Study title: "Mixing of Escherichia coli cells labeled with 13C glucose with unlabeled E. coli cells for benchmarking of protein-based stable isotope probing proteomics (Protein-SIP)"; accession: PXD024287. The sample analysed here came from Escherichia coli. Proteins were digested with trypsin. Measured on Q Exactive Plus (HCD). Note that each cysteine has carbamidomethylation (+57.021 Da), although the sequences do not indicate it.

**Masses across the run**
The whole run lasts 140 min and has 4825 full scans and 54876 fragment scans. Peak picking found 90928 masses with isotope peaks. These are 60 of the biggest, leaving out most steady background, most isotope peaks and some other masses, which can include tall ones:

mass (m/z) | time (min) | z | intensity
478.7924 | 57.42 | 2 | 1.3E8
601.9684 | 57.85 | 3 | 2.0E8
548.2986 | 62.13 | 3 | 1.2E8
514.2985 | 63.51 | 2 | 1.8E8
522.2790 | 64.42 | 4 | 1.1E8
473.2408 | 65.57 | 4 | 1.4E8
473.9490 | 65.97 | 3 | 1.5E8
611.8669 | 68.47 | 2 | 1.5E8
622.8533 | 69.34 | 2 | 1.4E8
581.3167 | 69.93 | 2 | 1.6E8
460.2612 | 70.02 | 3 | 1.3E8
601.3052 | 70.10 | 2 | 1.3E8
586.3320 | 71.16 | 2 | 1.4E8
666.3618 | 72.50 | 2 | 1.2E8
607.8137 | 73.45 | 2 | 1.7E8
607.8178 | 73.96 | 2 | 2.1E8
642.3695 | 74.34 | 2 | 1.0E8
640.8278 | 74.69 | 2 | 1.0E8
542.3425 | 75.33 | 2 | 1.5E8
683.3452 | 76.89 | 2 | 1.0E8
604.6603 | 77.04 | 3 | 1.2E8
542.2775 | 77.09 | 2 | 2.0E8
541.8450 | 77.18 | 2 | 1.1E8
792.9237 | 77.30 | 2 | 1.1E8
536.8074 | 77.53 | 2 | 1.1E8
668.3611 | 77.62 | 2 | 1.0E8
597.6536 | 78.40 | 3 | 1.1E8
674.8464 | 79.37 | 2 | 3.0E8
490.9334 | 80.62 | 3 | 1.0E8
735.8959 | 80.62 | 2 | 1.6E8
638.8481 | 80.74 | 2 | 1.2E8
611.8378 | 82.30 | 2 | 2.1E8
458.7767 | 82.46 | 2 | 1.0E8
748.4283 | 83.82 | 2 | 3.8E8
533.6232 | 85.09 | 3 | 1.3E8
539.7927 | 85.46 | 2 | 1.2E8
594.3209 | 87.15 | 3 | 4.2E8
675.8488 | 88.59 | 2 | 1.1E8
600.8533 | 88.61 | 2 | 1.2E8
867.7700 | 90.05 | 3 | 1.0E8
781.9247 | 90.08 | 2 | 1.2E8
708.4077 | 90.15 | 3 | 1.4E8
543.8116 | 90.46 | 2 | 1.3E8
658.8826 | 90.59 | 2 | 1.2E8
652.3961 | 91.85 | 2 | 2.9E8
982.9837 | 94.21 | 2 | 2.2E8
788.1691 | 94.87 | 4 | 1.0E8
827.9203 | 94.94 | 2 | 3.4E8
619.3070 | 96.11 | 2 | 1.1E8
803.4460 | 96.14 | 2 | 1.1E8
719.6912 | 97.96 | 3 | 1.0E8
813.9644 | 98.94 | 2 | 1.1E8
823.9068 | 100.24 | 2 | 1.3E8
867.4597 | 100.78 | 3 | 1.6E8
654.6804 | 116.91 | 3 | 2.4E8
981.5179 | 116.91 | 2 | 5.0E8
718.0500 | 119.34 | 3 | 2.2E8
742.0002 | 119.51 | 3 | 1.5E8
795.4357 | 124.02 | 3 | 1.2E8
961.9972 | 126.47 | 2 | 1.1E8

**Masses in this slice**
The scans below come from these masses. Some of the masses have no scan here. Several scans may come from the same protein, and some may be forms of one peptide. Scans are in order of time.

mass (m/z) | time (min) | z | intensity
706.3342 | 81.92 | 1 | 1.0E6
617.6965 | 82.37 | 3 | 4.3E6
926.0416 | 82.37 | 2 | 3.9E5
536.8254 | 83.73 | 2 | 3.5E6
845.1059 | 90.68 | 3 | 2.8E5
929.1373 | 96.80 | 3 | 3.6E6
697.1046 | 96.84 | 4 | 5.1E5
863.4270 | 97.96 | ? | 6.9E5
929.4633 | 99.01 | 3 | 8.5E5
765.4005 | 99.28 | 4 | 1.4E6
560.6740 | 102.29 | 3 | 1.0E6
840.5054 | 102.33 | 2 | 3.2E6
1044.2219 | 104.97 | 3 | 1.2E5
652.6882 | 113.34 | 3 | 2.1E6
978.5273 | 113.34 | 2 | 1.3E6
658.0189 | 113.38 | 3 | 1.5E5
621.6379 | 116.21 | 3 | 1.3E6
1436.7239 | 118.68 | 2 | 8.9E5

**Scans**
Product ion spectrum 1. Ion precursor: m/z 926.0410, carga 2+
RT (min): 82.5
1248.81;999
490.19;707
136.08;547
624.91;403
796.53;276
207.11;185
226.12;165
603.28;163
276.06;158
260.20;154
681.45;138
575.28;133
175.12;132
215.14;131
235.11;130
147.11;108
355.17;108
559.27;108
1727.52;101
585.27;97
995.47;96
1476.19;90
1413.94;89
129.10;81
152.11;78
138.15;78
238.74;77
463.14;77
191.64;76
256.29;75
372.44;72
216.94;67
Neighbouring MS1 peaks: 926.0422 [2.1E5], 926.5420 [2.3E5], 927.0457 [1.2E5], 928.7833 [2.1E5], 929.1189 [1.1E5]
Sequence: LTCDIPQVKPLNIVIK
Estimated probability: 90%
Also possible: none found
Source protein: Nicotinate phosphoribosyltransferase (pncB, Q8XDE8)
Fragment annotation:
1248.81;999 [y(11)]
490.19;707 [b(4)]
136.08;547 [unassigned]
624.91;403 [y(11)++]
796.53;276 [y(7)]
207.11;185 [unassigned]
226.12;165 [int. PQ]
603.28;163 [b(5)]
276.06;158 [int. CD]
260.20;154 [y(2)]
681.45;138 [y(12)++]
575.28;133 [a(5)]
175.12;132 [unassigned]
215.14;131 [b(2)]
235.11;130 [unassigned]
147.11;108 [y(1)]
355.17;108 [unassigned]
559.27;108 [unassigned]
1727.52;101 [unassigned]
585.27;97 [b(5)-H2O]
995.47;96 [unassigned]
1476.19;90 [unassigned]
1413.94;89 [unassigned]
129.10;81 [y(1)-H2O]
152.11;78 [unassigned]
138.15;78 [unassigned]
238.74;77 [unassigned]
463.14;77 [unassigned]
191.64;76 [unassigned]
256.29;75 [unassigned]
372.44;72 [unassigned]
216.94;67 [unassigned]

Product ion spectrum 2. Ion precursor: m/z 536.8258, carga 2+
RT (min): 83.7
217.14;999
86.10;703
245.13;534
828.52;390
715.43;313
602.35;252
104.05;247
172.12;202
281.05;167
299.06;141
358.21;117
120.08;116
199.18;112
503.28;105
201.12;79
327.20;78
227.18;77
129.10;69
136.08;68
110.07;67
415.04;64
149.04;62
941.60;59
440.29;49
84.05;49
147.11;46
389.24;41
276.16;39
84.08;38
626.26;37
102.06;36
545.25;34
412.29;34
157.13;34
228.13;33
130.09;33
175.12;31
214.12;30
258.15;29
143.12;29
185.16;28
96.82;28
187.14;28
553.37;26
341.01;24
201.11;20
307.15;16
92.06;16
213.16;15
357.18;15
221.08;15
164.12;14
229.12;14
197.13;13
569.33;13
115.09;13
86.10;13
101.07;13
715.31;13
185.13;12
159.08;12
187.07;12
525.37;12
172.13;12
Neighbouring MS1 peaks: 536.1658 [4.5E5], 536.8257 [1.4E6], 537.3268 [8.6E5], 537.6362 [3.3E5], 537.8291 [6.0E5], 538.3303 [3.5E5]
Sequence: MLILVNIEK
Estimated probability: 99%
Also possible: none found
Source protein: Chemotaxis protein CheW (cheW, P0A966)
Fragment annotation:
217.14;999 [a(2)]
86.10;703 [immonium L/I]
245.13;534 [b(2)]
828.52;390 [y(7)]
715.43;313 [y(6)]
602.35;252 [y(5)]
104.05;247 [immonium M]
172.12;202 [unassigned]
281.05;167 [unassigned]
299.06;141 [unassigned]
358.21;117 [b(3)]
120.08;116 [unassigned]
199.18;112 [int. LI-CO]
503.28;105 [y(4)]
201.12;79 [unassigned]
327.20;78 [int. LVN]
227.18;77 [int. LI]
129.10;69 [y(1)-H2O]
136.08;68 [unassigned]
110.07;67 [unassigned]
415.04;64 [unassigned]
149.04;62 [unassigned]
941.60;59 [y(8)]
440.29;49 [int. ILVN]
84.05;49 [immonium E-H2O]
147.11;46 [y(1)]
389.24;41 [y(3)]
276.16;39 [y(2)]
84.08;38 [immonium K-NH3]
626.26;37 [unassigned]
102.06;36 [immonium E]
545.25;34 [unassigned]
412.29;34 [unassigned]
157.13;34 [unassigned]
228.13;33 [int. NI]
130.09;33 [y(1)-NH3]
175.12;31 [unassigned]
214.12;30 [int. VN]
258.15;29 [y(2)-H2O]
143.12;29 [unassigned]
185.16;28 [int. LV-CO]
96.82;28 [unassigned]
187.14;28 [unassigned]
553.37;26 [unassigned]
341.01;24 [unassigned]
201.11;20 [unassigned]
307.15;16 [unassigned]
92.06;16 [unassigned]
213.16;15 [int. LV]
357.18;15 [int. NIE]
221.08;15 [unassigned]
164.12;14 [unassigned]
229.12;14 [unassigned]
197.13;13 [unassigned]
569.33;13 [unassigned]
115.09;13 [unassigned]
86.10;13 [unassigned]
101.07;13 [unassigned]
715.31;13 [unassigned]
185.13;12 [unassigned]
159.08;12 [unassigned]
187.07;12 [unassigned]
525.37;12 [unassigned]
172.13;12 [unassigned]

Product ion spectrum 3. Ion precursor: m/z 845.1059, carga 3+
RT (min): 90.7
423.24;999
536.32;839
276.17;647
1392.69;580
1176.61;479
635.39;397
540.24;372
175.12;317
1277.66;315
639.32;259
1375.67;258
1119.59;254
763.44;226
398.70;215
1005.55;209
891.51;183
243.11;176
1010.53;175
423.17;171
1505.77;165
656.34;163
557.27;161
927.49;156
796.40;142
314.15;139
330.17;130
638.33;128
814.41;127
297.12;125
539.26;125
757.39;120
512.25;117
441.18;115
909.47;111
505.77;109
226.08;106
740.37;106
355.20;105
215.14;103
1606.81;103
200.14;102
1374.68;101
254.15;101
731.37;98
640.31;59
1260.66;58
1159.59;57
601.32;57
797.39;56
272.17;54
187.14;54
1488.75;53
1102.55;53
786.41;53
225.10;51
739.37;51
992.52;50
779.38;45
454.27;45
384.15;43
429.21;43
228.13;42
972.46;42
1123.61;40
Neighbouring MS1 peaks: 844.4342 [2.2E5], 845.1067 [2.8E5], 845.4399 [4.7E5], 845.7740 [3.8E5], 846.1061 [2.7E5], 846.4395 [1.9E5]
Sequence: QNASGVVTGLTIDTGNNQQVLFTR
Estimated probability: 99%
Also possible: none found
Source protein: Cell division protein YtfB (ytfB, P39310)
Fragment annotation:
423.24;999 [y(3)]
536.32;839 [y(4)]
276.17;647 [y(2)]
1392.69;580 [y(12)]
1176.61;479 [y(10)]
635.39;397 [y(5)]
540.24;372 [b(6)-NH3]
175.12;317 [y(1)]
1277.66;315 [y(11)]
639.32;259 [b(7)-NH3]
1375.67;258 [y(12)-NH3]
1119.59;254 [y(9)]
763.44;226 [y(6)]
398.70;215 [unassigned]
1005.55;209 [y(8)]
891.51;183 [y(7)]
243.11;176 [b(2)]
1010.53;175 [b(11)-H2O]
423.17;171 [unassigned]
1505.77;165 [y(13)]
656.34;163 [b(7)]
557.27;161 [b(6)]
927.49;156 [b(10)]
796.40;142 [b(9)-H2O]
314.15;139 [b(3)]
330.17;130 [int. TID]
638.33;128 [b(7)-H2O]
814.41;127 [b(9)]
297.12;125 [b(3)-NH3]
539.26;125 [b(6)-H2O]
757.39;120 [b(8)]
512.25;117 [unassigned]
441.18;115 [b(5)-NH3]
909.47;111 [b(10)-H2O]
505.77;109 [unassigned]
226.08;106 [b(2)-NH3]
740.37;106 [b(8)-NH3]
355.20;105 [unassigned]
215.14;103 [int. LT]
1606.81;103 [y(14)]
200.14;102 [int. QV-CO]
1374.68;101 [y(12)-H2O]
254.15;101 [unassigned]
731.37;98 [unassigned]
640.31;59 [unassigned]
1260.66;58 [unassigned]
1159.59;57 [y(10)-NH3]
601.32;57 [unassigned]
797.39;56 [b(9)-NH3]
272.17;54 [unassigned]
187.14;54 [int. LT-CO]
1488.75;53 [y(13)-NH3]
1102.55;53 [y(9)-NH3]
786.41;53 [a(9)]
225.10;51 [b(2)-H2O]
739.37;51 [b(8)-H2O]
992.52;50 [unassigned]
779.38;45 [unassigned]
454.27;45 [unassigned]
384.15;43 [b(4)-NH3]
429.21;43 [unassigned]
228.13;42 [int. QV]
972.46;42 [unassigned]
1123.61;40 [b(12)-H2O]

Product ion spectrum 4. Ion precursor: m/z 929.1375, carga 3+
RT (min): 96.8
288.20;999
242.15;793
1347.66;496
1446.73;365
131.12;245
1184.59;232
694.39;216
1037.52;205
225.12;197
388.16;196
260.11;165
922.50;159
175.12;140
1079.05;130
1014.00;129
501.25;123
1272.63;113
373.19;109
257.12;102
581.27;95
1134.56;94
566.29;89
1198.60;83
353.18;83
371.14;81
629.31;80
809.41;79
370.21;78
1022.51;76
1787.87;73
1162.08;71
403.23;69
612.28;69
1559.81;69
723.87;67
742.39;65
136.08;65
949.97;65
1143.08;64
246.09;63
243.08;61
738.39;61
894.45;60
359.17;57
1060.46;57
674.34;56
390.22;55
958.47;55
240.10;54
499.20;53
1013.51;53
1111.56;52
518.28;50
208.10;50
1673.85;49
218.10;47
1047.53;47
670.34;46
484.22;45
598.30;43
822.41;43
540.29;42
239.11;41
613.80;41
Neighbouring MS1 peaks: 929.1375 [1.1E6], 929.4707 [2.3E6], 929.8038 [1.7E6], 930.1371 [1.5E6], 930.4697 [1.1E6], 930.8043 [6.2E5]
Sequence: LQMQQLQQNNIVYFDLDKYDIR
Estimated probability: 99%
Also possible: none found
Source protein: Peptidoglycan-associated lipoprotein (pal, P0A913)
Fragment annotation:
288.20;999 [y(2)]
242.15;793 [b(2)]
1347.66;496 [y(10)]
1446.73;365 [y(11)]
131.12;245 [unassigned]
1184.59;232 [y(9)]
694.39;216 [y(5)]
1037.52;205 [y(8)]
225.12;197 [b(2)-NH3]
388.16;196 [int. QMQ]
260.11;165 [int. QM]
922.50;159 [y(7)]
175.12;140 [y(1)]
1079.05;130 [y(17)++]
1014.00;129 [y(16)-NH3++]
501.25;123 [b(4)]
1272.63;113 [y(20)++]
373.19;109 [b(3)]
257.12;102 [int. QQ]
581.27;95 [unassigned]
1134.56;94 [y(18)-NH3++]
566.29;89 [y(4)]
1198.60;83 [y(19)-NH3++]
353.18;83 [unassigned]
371.14;81 [unassigned]
629.31;80 [b(5)]
809.41;79 [y(6)]
370.21;78 [int. QQL]
1022.51;76 [y(16)++]
1787.87;73 [unassigned]
1162.08;71 [unassigned]
403.23;69 [y(3)]
612.28;69 [b(5)-NH3]
1559.81;69 [y(12)]
723.87;67 [y(11)++]
742.39;65 [b(6)]
136.08;65 [immonium Y]
949.97;65 [y(15)-NH3++]
1143.08;64 [y(18)++]
246.09;63 [unassigned]
243.08;61 [unassigned]
738.39;61 [unassigned]
894.45;60 [y(14)++]
359.17;57 [unassigned]
1060.46;57 [unassigned]
674.34;56 [y(10)++]
390.22;55 [unassigned]
958.47;55 [y(15)++]
240.10;54 [unassigned]
499.20;53 [unassigned]
1013.51;53 [unassigned]
1111.56;52 [unassigned]
518.28;50 [unassigned]
208.10;50 [unassigned]
1673.85;49 [y(13)]
218.10;47 [unassigned]
1047.53;47 [unassigned]
670.34;46 [unassigned]
484.22;45 [b(4)-NH3]
598.30;43 [unassigned]
822.41;43 [unassigned]
540.29;42 [unassigned]
239.11;41 [unassigned]
613.80;41 [unassigned]

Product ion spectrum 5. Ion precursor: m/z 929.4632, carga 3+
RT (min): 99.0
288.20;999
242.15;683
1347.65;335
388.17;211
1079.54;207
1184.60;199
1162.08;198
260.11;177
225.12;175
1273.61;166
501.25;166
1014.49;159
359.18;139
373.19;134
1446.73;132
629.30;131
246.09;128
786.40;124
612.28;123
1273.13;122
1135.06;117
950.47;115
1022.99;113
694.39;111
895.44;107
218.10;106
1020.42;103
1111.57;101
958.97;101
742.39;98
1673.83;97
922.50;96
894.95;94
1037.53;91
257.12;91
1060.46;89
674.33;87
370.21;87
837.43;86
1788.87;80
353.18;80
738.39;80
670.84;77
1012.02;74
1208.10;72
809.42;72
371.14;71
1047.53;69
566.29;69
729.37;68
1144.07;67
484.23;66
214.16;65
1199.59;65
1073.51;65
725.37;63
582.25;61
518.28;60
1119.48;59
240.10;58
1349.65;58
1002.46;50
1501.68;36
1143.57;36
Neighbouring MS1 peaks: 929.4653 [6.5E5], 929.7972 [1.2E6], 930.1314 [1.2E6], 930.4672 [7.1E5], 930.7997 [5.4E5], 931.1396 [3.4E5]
Against scan 4, this peptide measures about 0.98 Da heavier. The peaks in common include scan 4's y(5), y(6), y(7), y(8), y(9), y(10), y(10)++ and y(11). Moved by the same mass, divided by the ion's charge: that scan's y(14)++ to 894.95, y(15)++ to 958.97, y(16)++ to 1022.99, y(17)++ to 1079.54, y(18)++ to 1143.57.
Sequence: LQMQQLQQN[Deamidated]NIVYFDLDKYDIR
Estimated probability: 95%
Also possible: LQMQQLQQNN[Deamidated]IVYFDLDKYDIR (5%)
These differ only in where the modification sits.
Source protein: Peptidoglycan-associated lipoprotein (pal, P0A913)
Fragment annotation (top candidate):
288.20;999 [y(2)]
242.15;683 [b(2)]
1347.65;335 [y(10)]
388.17;211 [int. QMQ]
1079.54;207 [y(17)++]
1184.60;199 [y(9)]
1162.08;198 [unassigned]
260.11;177 [int. QM]
225.12;175 [b(2)-NH3]
1273.61;166 [unassigned]
501.25;166 [b(4)]
1014.49;159 [y(16)-NH3++]
359.18;139 [unassigned]
373.19;134 [b(3)]
1446.73;132 [y(11)]
629.30;131 [b(5)]
246.09;128 [unassigned]
786.40;124 [unassigned]
612.28;123 [b(5)-NH3]
1273.13;122 [y(20)++]
1135.06;117 [y(18)-NH3++]
950.47;115 [y(15)-NH3++]
1022.99;113 [y(16)++]
694.39;111 [y(5)]
895.44;107 [unassigned]
218.10;106 [unassigned]
1020.42;103 [unassigned]
1111.57;101 [unassigned]
958.97;101 [y(15)++]
742.39;98 [b(6)]
1673.83;97 [unassigned]
922.50;96 [y(7)]
894.95;94 [y(14)++]
1037.53;91 [y(8)]
257.12;91 [int. QQ]
1060.46;89 [unassigned]
674.33;87 [y(10)++]
370.21;87 [int. QQL]
837.43;86 [y(13)++]
1788.87;80 [y(14)]
353.18;80 [unassigned]
738.39;80 [unassigned]
670.84;77 [unassigned]
1012.02;74 [unassigned]
1208.10;72 [unassigned]
809.42;72 [y(6)]
371.14;71 [unassigned]
1047.53;69 [unassigned]
566.29;69 [y(4)]
729.37;68 [unassigned]
1144.07;67 [y(18)++ M+1]
484.23;66 [b(4)-NH3]
214.16;65 [a(2)]
1199.59;65 [unassigned]
1073.51;65 [unassigned]
725.37;63 [b(6)-NH3]
582.25;61 [unassigned]
518.28;60 [unassigned]
1119.48;59 [unassigned]
240.10;58 [unassigned]
1349.65;58 [unassigned]
1002.46;50 [unassigned]
1501.68;36 [unassigned]
1143.57;36 [y(18)++]

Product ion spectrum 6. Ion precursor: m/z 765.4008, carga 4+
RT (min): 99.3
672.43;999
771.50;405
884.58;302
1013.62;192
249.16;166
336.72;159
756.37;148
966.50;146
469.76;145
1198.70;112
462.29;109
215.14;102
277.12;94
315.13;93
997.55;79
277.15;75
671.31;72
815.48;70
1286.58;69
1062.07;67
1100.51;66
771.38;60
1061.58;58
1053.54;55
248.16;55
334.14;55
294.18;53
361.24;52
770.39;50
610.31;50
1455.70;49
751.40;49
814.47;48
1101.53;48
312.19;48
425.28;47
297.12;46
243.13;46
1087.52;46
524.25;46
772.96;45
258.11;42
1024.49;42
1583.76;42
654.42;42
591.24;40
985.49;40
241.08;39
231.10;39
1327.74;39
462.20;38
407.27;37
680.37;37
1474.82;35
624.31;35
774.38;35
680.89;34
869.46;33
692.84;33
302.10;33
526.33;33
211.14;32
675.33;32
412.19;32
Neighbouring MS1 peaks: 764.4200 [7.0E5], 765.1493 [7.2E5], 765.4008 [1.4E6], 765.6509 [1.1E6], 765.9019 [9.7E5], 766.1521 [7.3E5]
Sequence: YIEVHNPLSTTEAQFEGQEIVPITLTK selected as M+1
Estimated probability: 99%
Also possible: none found
Source protein: Probable L,D-transpeptidase YbiS (ybiS, P0AAY0)
Fragment annotation:
672.43;999 [y(6)]
771.50;405 [y(7)]
884.58;302 [y(8)]
1013.62;192 [y(9)]
249.16;166 [a(2)]
336.72;159 [y(6)++]
756.37;148 [b(6)]
966.50;146 [b(8)]
469.76;145 [unassigned]
1198.70;112 [y(11)]
462.29;109 [y(4)]
215.14;102 [int. IT]
277.12;94 [int. FE]
315.13;93 [int. EGQ]
997.55;79 [unassigned]
277.15;75 [b(2)]
671.31;72 [unassigned]
815.48;70 [unassigned]
1286.58;69 [unassigned]
1062.07;67 [unassigned]
1100.51;66 [unassigned]
771.38;60 [unassigned]
1061.58;58 [unassigned]
1053.54;55 [b(9)]
248.16;55 [y(2)]
334.14;55 [int. FEG]
294.18;53 [int. PIT-H2O]
361.24;52 [y(3)]
770.39;50 [unassigned]
610.31;50 [unassigned]
1455.70;49 [b(13)]
751.40;49 [unassigned]
814.47;48 [unassigned]
1101.53;48 [unassigned]
312.19;48 [int. PIT]
425.28;47 [int. PITL]
297.12;46 [int. EGQ-H2O]
243.13;46 [int. IE]
1087.52;46 [b(19)++]
524.25;46 [unassigned]
772.96;45 [unassigned]
258.11;42 [int. QE]
1024.49;42 [unassigned]
1583.76;42 [b(14)]
654.42;42 [y(6)-H2O]
591.24;40 [unassigned]
985.49;40 [unassigned]
241.08;39 [unassigned]
231.10;39 [int. TE]
1327.74;39 [y(12)]
462.20;38 [int. QFEG]
407.27;37 [unassigned]
680.37;37 [unassigned]
1474.82;35 [y(13)]
624.31;35 [b(5)-H2O]
774.38;35 [unassigned]
680.89;34 [unassigned]
869.46;33 [unassigned]
692.84;33 [b(12)++]
302.10;33 [unassigned]
526.33;33 [int. PITLT]
211.14;32 [int. PL]
675.33;32 [unassigned]
412.19;32 [unassigned]

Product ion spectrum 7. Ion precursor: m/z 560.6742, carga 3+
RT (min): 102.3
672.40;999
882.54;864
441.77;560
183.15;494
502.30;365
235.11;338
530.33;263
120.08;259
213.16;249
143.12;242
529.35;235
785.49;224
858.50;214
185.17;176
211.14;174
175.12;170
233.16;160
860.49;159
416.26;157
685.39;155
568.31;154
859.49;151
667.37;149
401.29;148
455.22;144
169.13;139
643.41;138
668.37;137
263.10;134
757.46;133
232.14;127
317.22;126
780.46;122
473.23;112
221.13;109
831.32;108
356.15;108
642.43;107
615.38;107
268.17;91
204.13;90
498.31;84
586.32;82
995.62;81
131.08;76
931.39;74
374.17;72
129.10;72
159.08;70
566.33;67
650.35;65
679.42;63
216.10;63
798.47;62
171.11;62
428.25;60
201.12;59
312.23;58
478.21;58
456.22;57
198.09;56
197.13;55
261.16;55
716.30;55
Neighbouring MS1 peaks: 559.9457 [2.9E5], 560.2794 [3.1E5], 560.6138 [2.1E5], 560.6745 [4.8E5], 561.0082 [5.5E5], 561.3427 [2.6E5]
Sequence: GTNTVIVLPIGIGQLGK
Estimated probability: 99%
Also possible: none found
Source protein: Probable L,D-transpeptidase YbiS (ybiS, P0AAY0)
Fragment annotation:
672.40;999 [y(7)]
882.54;864 [y(9)]
441.77;560 [y(9)++]
183.15;494 [int. LP-CO]
502.30;365 [y(5)]
235.11;338 [unassigned]
530.33;263 [unassigned]
120.08;259 [unassigned]
213.16;249 [int. VI]
143.12;242 [int. IG-CO]
529.35;235 [unassigned]
785.49;224 [y(8)]
858.50;214 [unassigned]
185.17;176 [int. VI-CO]
211.14;174 [int. LP]
175.12;170 [unassigned]
233.16;160 [unassigned]
860.49;159 [unassigned]
416.26;157 [unassigned]
685.39;155 [b(7)]
568.31;154 [b(6)-H2O]
859.49;151 [unassigned]
667.37;149 [b(7)-H2O]
401.29;148 [unassigned]
455.22;144 [b(5)-H2O]
169.13;139 [unassigned]
643.41;138 [unassigned]
668.37;137 [unassigned]
263.10;134 [unassigned]
757.46;133 [unassigned]
232.14;127 [unassigned]
317.22;126 [y(3)]
780.46;122 [b(8)-H2O]
473.23;112 [b(5)]
221.13;109 [unassigned]
831.32;108 [unassigned]
356.15;108 [b(4)-H2O]
642.43;107 [unassigned]
615.38;107 [y(6)]
268.17;91 [int. PIG]
204.13;90 [y(2)]
498.31;84 [y(10)++]
586.32;82 [b(6)]
995.62;81 [y(10)]
131.08;76 [a(2)]
931.39;74 [unassigned]
374.17;72 [b(4)]
129.10;72 [y(1)-H2O]
159.08;70 [b(2)]
566.33;67 [int. PIGIGQ]
650.35;65 [unassigned]
679.42;63 [unassigned]
216.10;63 [int. TN]
798.47;62 [b(8)]
171.11;62 [int. IG]
428.25;60 [y(4)-NH3]
201.12;59 [int. TV]
312.23;58 [int. VIV]
478.21;58 [unassigned]
456.22;57 [unassigned]
198.09;56 [int. TN-H2O]
197.13;55 [unassigned]
261.16;55 [unassigned]
716.30;55 [unassigned]

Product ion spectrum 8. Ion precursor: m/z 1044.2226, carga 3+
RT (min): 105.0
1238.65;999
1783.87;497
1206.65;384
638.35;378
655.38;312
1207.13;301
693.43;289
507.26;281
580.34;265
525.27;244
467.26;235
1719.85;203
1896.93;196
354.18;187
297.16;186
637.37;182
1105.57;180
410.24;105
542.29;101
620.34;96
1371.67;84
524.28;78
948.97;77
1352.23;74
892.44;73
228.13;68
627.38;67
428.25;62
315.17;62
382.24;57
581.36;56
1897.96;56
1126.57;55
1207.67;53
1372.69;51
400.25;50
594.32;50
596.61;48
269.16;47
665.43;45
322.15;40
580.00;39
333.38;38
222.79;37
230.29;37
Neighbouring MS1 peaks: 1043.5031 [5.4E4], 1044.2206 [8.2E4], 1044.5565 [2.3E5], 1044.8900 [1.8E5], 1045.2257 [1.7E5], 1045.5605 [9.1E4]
Sequence: GGTVLNIPQQLILPDTVHEGIVINSAEM[Oxidation]R
Estimated probability: 90%
Also possible: none found
Source protein: Probable L,D-transpeptidase YbiS (ybiS, P0AAY0)
Fragment annotation:
1238.65;999 [y(22)++]
1783.87;497 [y(16)]
1206.65;384 [y(22)-CH4SO++]
638.35;378 [b(7)-NH3]
655.38;312 [b(7)]
1207.13;301 [unassigned]
693.43;289 [int. PQQLIL]
507.26;281 [unassigned]
580.34;265 [int. PQQLI]
525.27;244 [b(6)-NH3]
467.26;235 [int. IPQQ]
1719.85;203 [unassigned]
1896.93;196 [y(17)]
354.18;187 [int. PQQ]
297.16;186 [b(4)-H2O]
637.37;182 [b(7)-H2O]
1105.57;180 [y(10)]
410.24;105 [b(5)-H2O]
542.29;101 [b(6)]
620.34;96 [unassigned]
1371.67;84 [y(12)]
524.28;78 [b(6)-H2O]
948.97;77 [y(17)++]
1352.23;74 [y(24)++]
892.44;73 [y(16)++]
228.13;68 [int. LN]
627.38;67 [a(7)]
428.25;62 [b(5)]
315.17;62 [b(4)]
382.24;57 [unassigned]
581.36;56 [unassigned]
1897.96;56 [unassigned]
1126.57;55 [unassigned]
1207.67;53 [unassigned]
1372.69;51 [unassigned]
400.25;50 [a(5)]
594.32;50 [unassigned]
596.61;48 [unassigned]
269.16;47 [unassigned]
665.43;45 [unassigned]
322.15;40 [y(2)]
580.00;39 [unassigned]
333.38;38 [unassigned]
222.79;37 [unassigned]
230.29;37 [unassigned]

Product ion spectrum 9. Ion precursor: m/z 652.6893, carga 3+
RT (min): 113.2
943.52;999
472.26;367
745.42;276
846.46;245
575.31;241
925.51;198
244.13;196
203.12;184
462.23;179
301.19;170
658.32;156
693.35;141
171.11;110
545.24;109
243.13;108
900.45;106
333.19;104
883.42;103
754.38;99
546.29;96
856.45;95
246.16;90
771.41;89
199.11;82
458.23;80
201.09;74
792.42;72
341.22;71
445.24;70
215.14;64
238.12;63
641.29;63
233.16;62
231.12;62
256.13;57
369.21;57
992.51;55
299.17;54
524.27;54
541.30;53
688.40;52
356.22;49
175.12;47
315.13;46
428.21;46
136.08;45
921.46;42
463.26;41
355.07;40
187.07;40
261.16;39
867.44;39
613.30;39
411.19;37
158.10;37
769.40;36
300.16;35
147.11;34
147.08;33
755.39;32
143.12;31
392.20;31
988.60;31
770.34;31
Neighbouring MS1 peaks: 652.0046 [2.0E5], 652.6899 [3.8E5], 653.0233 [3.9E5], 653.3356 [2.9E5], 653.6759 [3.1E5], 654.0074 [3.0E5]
Sequence: MVENALLEIPTGLIEASR
Estimated probability: 99%
Also possible: none found
Source protein: D-methionine transport system permease protein MetI (metI, Q8X800)
Fragment annotation:
943.52;999 [y(9)]
472.26;367 [y(9)++]
745.42;276 [y(7)]
846.46;245 [y(8)]
575.31;241 [y(5)]
925.51;198 [y(9)-H2O]
244.13;196 [unassigned]
203.12;184 [a(2)]
462.23;179 [y(4)]
301.19;170 [unassigned]
658.32;156 [b(6)]
693.35;141 [unassigned]
171.11;110 [int. GL]
545.24;109 [b(5)]
243.13;108 [int. LE]
900.45;106 [b(8)]
333.19;104 [y(3)]
883.42;103 [b(8)-NH3]
754.38;99 [b(7)-NH3]
546.29;96 [unassigned]
856.45;95 [unassigned]
246.16;90 [unassigned]
771.41;89 [b(7)]
199.11;82 [int. PT]
458.23;80 [unassigned]
201.09;74 [int. EA]
792.42;72 [unassigned]
341.22;71 [unassigned]
445.24;70 [unassigned]
215.14;64 [int. LE-CO]
238.12;63 [int. PTG-H2O]
641.29;63 [b(6)-NH3]
233.16;62 [unassigned]
231.12;62 [b(2)]
256.13;57 [int. PTG]
369.21;57 [int. IPTG]
992.51;55 [unassigned]
299.17;54 [int. NAL]
524.27;54 [unassigned]
541.30;53 [unassigned]
688.40;52 [y(6)]
356.22;49 [int. LLE]
175.12;47 [y(1)]
315.13;46 [int. ENA]
428.21;46 [int. ENAL]
136.08;45 [unassigned]
921.46;42 [unassigned]
463.26;41 [unassigned]
355.07;40 [unassigned]
187.07;40 [unassigned]
261.16;39 [unassigned]
867.44;39 [unassigned]
613.30;39 [unassigned]
411.19;37 [unassigned]
158.10;37 [unassigned]
769.40;36 [unassigned]
300.16;35 [unassigned]
147.11;34 [unassigned]
147.08;33 [unassigned]
755.39;32 [unassigned]
143.12;31 [int. GL-CO]
392.20;31 [unassigned]
988.60;31 [unassigned]
770.34;31 [unassigned]

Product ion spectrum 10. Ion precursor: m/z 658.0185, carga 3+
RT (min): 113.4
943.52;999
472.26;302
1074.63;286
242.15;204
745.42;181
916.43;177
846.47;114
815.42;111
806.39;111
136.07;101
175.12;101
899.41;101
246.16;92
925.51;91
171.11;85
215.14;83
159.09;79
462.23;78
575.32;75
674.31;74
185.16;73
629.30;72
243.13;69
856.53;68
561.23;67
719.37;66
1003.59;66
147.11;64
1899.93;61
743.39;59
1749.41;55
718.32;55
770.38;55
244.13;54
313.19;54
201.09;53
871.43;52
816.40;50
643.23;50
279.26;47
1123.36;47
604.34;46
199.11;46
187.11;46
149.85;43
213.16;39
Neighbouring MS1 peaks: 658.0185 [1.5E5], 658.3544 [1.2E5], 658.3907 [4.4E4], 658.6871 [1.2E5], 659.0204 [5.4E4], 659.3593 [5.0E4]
Relative to scan 9, the neutral mass is about 15.99 Da heavier. The peaks in common include scan 9's y(1), y(4), y(5), y(7), y(8), y(9) and y(9)++. Shifted by that mass: scan 9's b(5) to 561.23, b(6) to 674.31, b(8) to 916.43.
Sequence: M[Oxidation]VENALLEIPTGLIEASR
Estimated probability: 99%
Also possible: none found
Source protein: D-methionine transport system permease protein MetI (metI, Q8X800)
Fragment annotation:
943.52;999 [y(9)]
472.26;302 [y(9)++]
1074.63;286 [unassigned]
242.15;204 [unassigned]
745.42;181 [y(7)]
916.43;177 [b(8)]
846.47;114 [y(8)]
815.42;111 [unassigned]
806.39;111 [unassigned]
136.07;101 [unassigned]
175.12;101 [y(1)]
899.41;101 [b(8)-NH3]
246.16;92 [unassigned]
925.51;91 [y(9)-H2O]
171.11;85 [int. GL]
215.14;83 [int. LE-CO]
159.09;79 [unassigned]
462.23;78 [y(4)]
575.32;75 [y(5)]
674.31;74 [b(6)]
185.16;73 [unassigned]
629.30;72 [unassigned]
243.13;69 [int. LE]
856.53;68 [unassigned]
561.23;67 [b(5)]
719.37;66 [unassigned]
1003.59;66 [unassigned]
147.11;64 [unassigned]
1899.93;61 [unassigned]
743.39;59 [unassigned]
1749.41;55 [unassigned]
718.32;55 [unassigned]
770.38;55 [b(7)-NH3]
244.13;54 [unassigned]
313.19;54 [unassigned]
201.09;53 [int. EA]
871.43;52 [unassigned]
816.40;50 [unassigned]
643.23;50 [unassigned]
279.26;47 [unassigned]
1123.36;47 [unassigned]
604.34;46 [unassigned]
199.11;46 [int. PT]
187.11;46 [unassigned]
149.85;43 [unassigned]
213.16;39 [unassigned]

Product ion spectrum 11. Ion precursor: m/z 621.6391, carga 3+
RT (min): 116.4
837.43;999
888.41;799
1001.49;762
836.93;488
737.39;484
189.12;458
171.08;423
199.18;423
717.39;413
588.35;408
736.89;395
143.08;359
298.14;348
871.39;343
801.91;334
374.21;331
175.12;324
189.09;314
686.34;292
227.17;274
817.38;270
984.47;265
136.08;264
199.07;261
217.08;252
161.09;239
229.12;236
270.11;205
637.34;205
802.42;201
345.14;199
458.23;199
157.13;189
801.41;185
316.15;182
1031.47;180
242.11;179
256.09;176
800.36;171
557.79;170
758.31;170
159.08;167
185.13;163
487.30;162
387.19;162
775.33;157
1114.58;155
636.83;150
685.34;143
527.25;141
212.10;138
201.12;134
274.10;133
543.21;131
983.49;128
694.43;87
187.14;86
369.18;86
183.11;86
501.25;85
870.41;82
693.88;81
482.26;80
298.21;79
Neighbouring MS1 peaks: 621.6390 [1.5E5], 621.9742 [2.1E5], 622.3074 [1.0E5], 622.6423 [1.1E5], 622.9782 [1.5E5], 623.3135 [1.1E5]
Sequence: LLNSEEMALLDSAASEVA
Estimated probability: 90%
Also possible: none found
Source protein: Chemotaxis protein CheW (cheW, P0A966)
Fragment annotation:
837.43;999 [unassigned]
888.41;799 [b(8)]
1001.49;762 [b(9)]
836.93;488 [unassigned]
737.39;484 [unassigned]
189.12;458 [y(2)]
171.08;423 [unassigned]
199.18;423 [a(2)]
717.39;413 [unassigned]
588.35;408 [unassigned]
736.89;395 [unassigned]
143.08;359 [unassigned]
298.14;348 [int. LDS-H2O]
871.39;343 [b(8)-NH3]
801.91;334 [unassigned]
374.21;331 [unassigned]
175.12;324 [unassigned]
189.09;314 [unassigned]
686.34;292 [b(6)]
227.17;274 [b(2)]
817.38;270 [b(7)]
984.47;265 [b(9)-NH3]
136.08;264 [unassigned]
199.07;261 [unassigned]
217.08;252 [unassigned]
161.09;239 [unassigned]
229.12;236 [unassigned]
270.11;205 [unassigned]
637.34;205 [unassigned]
802.42;201 [unassigned]
345.14;199 [int. DSAA]
458.23;199 [y(5)-H2O]
157.13;189 [unassigned]
801.41;185 [unassigned]
316.15;182 [int. LDS]
1031.47;180 [unassigned]
242.11;179 [unassigned]
256.09;176 [int. DSA-H2O]
800.36;171 [b(7)-NH3]
557.79;170 [unassigned]
758.31;170 [unassigned]
159.08;167 [unassigned]
185.13;163 [unassigned]
487.30;162 [unassigned]
387.19;162 [y(4)-H2O]
775.33;157 [unassigned]
1114.58;155 [b(10)]
636.83;150 [unassigned]
685.34;143 [unassigned]
527.25;141 [unassigned]
212.10;138 [unassigned]
201.12;134 [unassigned]
274.10;133 [int. DSA]
543.21;131 [unassigned]
983.49;128 [b(9)-H2O]
694.43;87 [unassigned]
187.14;86 [unassigned]
369.18;86 [unassigned]
183.11;86 [unassigned]
501.25;85 [unassigned]
870.41;82 [b(8)-H2O]
693.88;81 [unassigned]
482.26;80 [unassigned]
298.21;79 [int. ALL]

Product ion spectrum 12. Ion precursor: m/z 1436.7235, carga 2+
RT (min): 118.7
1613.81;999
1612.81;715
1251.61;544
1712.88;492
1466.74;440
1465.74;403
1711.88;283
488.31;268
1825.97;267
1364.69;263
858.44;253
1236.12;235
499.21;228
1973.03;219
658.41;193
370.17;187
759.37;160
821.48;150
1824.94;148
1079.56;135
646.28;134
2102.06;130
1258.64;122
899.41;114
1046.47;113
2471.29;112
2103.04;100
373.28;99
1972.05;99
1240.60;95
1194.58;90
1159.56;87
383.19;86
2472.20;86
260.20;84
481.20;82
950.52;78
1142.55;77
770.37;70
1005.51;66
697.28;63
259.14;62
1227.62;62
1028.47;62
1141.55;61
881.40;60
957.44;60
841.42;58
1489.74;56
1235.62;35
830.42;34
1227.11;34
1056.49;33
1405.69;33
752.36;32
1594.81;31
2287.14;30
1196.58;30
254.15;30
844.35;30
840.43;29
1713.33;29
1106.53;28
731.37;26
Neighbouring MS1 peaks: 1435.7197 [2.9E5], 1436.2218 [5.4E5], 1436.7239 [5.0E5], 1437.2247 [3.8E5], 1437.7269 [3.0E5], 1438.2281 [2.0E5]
Sequence: LASEPSGQEFLVFTLGDEEYGIDILK selected as M+2
Estimated probability: 99%
Also possible: none found
Source protein: Chemotaxis protein CheW (cheW, P0A966)
Fragment annotation:
1613.81;999 [y(14) M+1]
1612.81;715 [y(14)]
1251.61;544 [y(11)]
1712.88;492 [y(15) M+1]
1466.74;440 [y(13) M+1]
1465.74;403 [y(13)]
1711.88;283 [y(15)]
488.31;268 [y(4)]
1825.97;267 [unassigned]
1364.69;263 [y(12)]
858.44;253 [unassigned]
1236.12;235 [y(22)++ M+1]
499.21;228 [int. PSGQE]
1973.03;219 [unassigned]
658.41;193 [y(6)]
370.17;187 [int. PSGQ]
759.37;160 [unassigned]
821.48;150 [y(7)]
1824.94;148 [y(16)]
1079.56;135 [y(9)]
646.28;134 [int. PSGQEF]
2102.06;130 [unassigned]
1258.64;122 [b(12)]
899.41;114 [b(9)]
1046.47;113 [b(10)]
2471.29;112 [unassigned]
2103.04;100 [unassigned]
373.28;99 [y(3)]
1972.05;99 [y(17)]
1240.60;95 [b(12)-H2O]
1194.58;90 [y(10)]
1159.56;87 [b(11)]
383.19;86 [b(4)-H2O]
2472.20;86 [unassigned]
260.20;84 [y(2)]
481.20;82 [unassigned]
950.52;78 [y(8)]
1142.55;77 [b(11)-NH3]
770.37;70 [b(8)]
1005.51;66 [unassigned]
697.28;63 [unassigned]
259.14;62 [unassigned]
1227.62;62 [y(22)-NH3++ M+1]
1028.47;62 [b(10)-H2O]
1141.55;61 [b(11)-H2O]
881.40;60 [b(9)-H2O]
957.44;60 [unassigned]
841.42;58 [unassigned]
1489.74;56 [b(14)-NH3]
1235.62;35 [y(22)++]
830.42;34 [unassigned]
1227.11;34 [y(22)-NH3++]
1056.49;33 [unassigned]
1405.69;33 [b(13)]
752.36;32 [b(8)-H2O]
1594.81;31 [y(14)-H2O]
2287.14;30 [unassigned]
1196.58;30 [unassigned]
254.15;30 [b(3)-H2O]
844.35;30 [unassigned]
840.43;29 [unassigned]
1713.33;29 [unassigned]
1106.53;28 [unassigned]
731.37;26 [unassigned]

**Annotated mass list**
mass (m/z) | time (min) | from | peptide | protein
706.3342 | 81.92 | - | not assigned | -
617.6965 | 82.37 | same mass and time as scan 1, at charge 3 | LTCDIPQVKPLNIVIK | pncB
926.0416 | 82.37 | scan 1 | LTCDIPQVKPLNIVIK | pncB
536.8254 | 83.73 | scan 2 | MLILVNIEK | cheW
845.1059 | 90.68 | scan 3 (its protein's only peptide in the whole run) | QNASGVVTGLTIDTGNNQQVLFTR | ytfB (rests on one peptide)
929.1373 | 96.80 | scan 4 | LQMQQLQQNNIVYFDLDKYDIR | pal
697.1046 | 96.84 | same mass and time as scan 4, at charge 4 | LQMQQLQQNNIVYFDLDKYDIR | pal
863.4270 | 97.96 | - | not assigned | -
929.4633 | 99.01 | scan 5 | LQMQQLQQN[Deamidated]NIVYFDLDKYDIR (site uncertain) | pal
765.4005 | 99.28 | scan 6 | YIEVHNPLSTTEAQFEGQEIVPITLTK selected as M+1 | ybiS
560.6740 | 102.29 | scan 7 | GTNTVIVLPIGIGQLGK | ybiS
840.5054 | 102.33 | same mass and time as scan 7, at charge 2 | GTNTVIVLPIGIGQLGK | ybiS
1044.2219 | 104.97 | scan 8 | GGTVLNIPQQLILPDTVHEGIVINSAEM[Oxidation]R | ybiS
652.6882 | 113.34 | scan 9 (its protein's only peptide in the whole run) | MVENALLEIPTGLIEASR | metI (rests on one peptide)
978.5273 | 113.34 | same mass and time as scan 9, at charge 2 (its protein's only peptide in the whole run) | MVENALLEIPTGLIEASR | metI (rests on one peptide)
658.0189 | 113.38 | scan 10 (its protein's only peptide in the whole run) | M[Oxidation]VENALLEIPTGLIEASR | metI (rests on one peptide)
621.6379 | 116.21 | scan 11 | LLNSEEMALLDSAASEVA | cheW
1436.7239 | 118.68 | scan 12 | LASEPSGQEFLVFTLGDEEYGIDILK selected as M+2 | cheW

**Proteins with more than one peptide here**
- Scans 2, 11 and 12: 3 peptides of Chemotaxis protein CheW (cheW, P0A966). These scans cover residues 10-35 and 141-167 of its 167 residues.
- Scans 6, 7 and 8: 3 peptides of Probable L,D-transpeptidase YbiS (ybiS, P0AAY0). These scans cover residues 81-109, 116-132 and 249-275 of its 306 residues.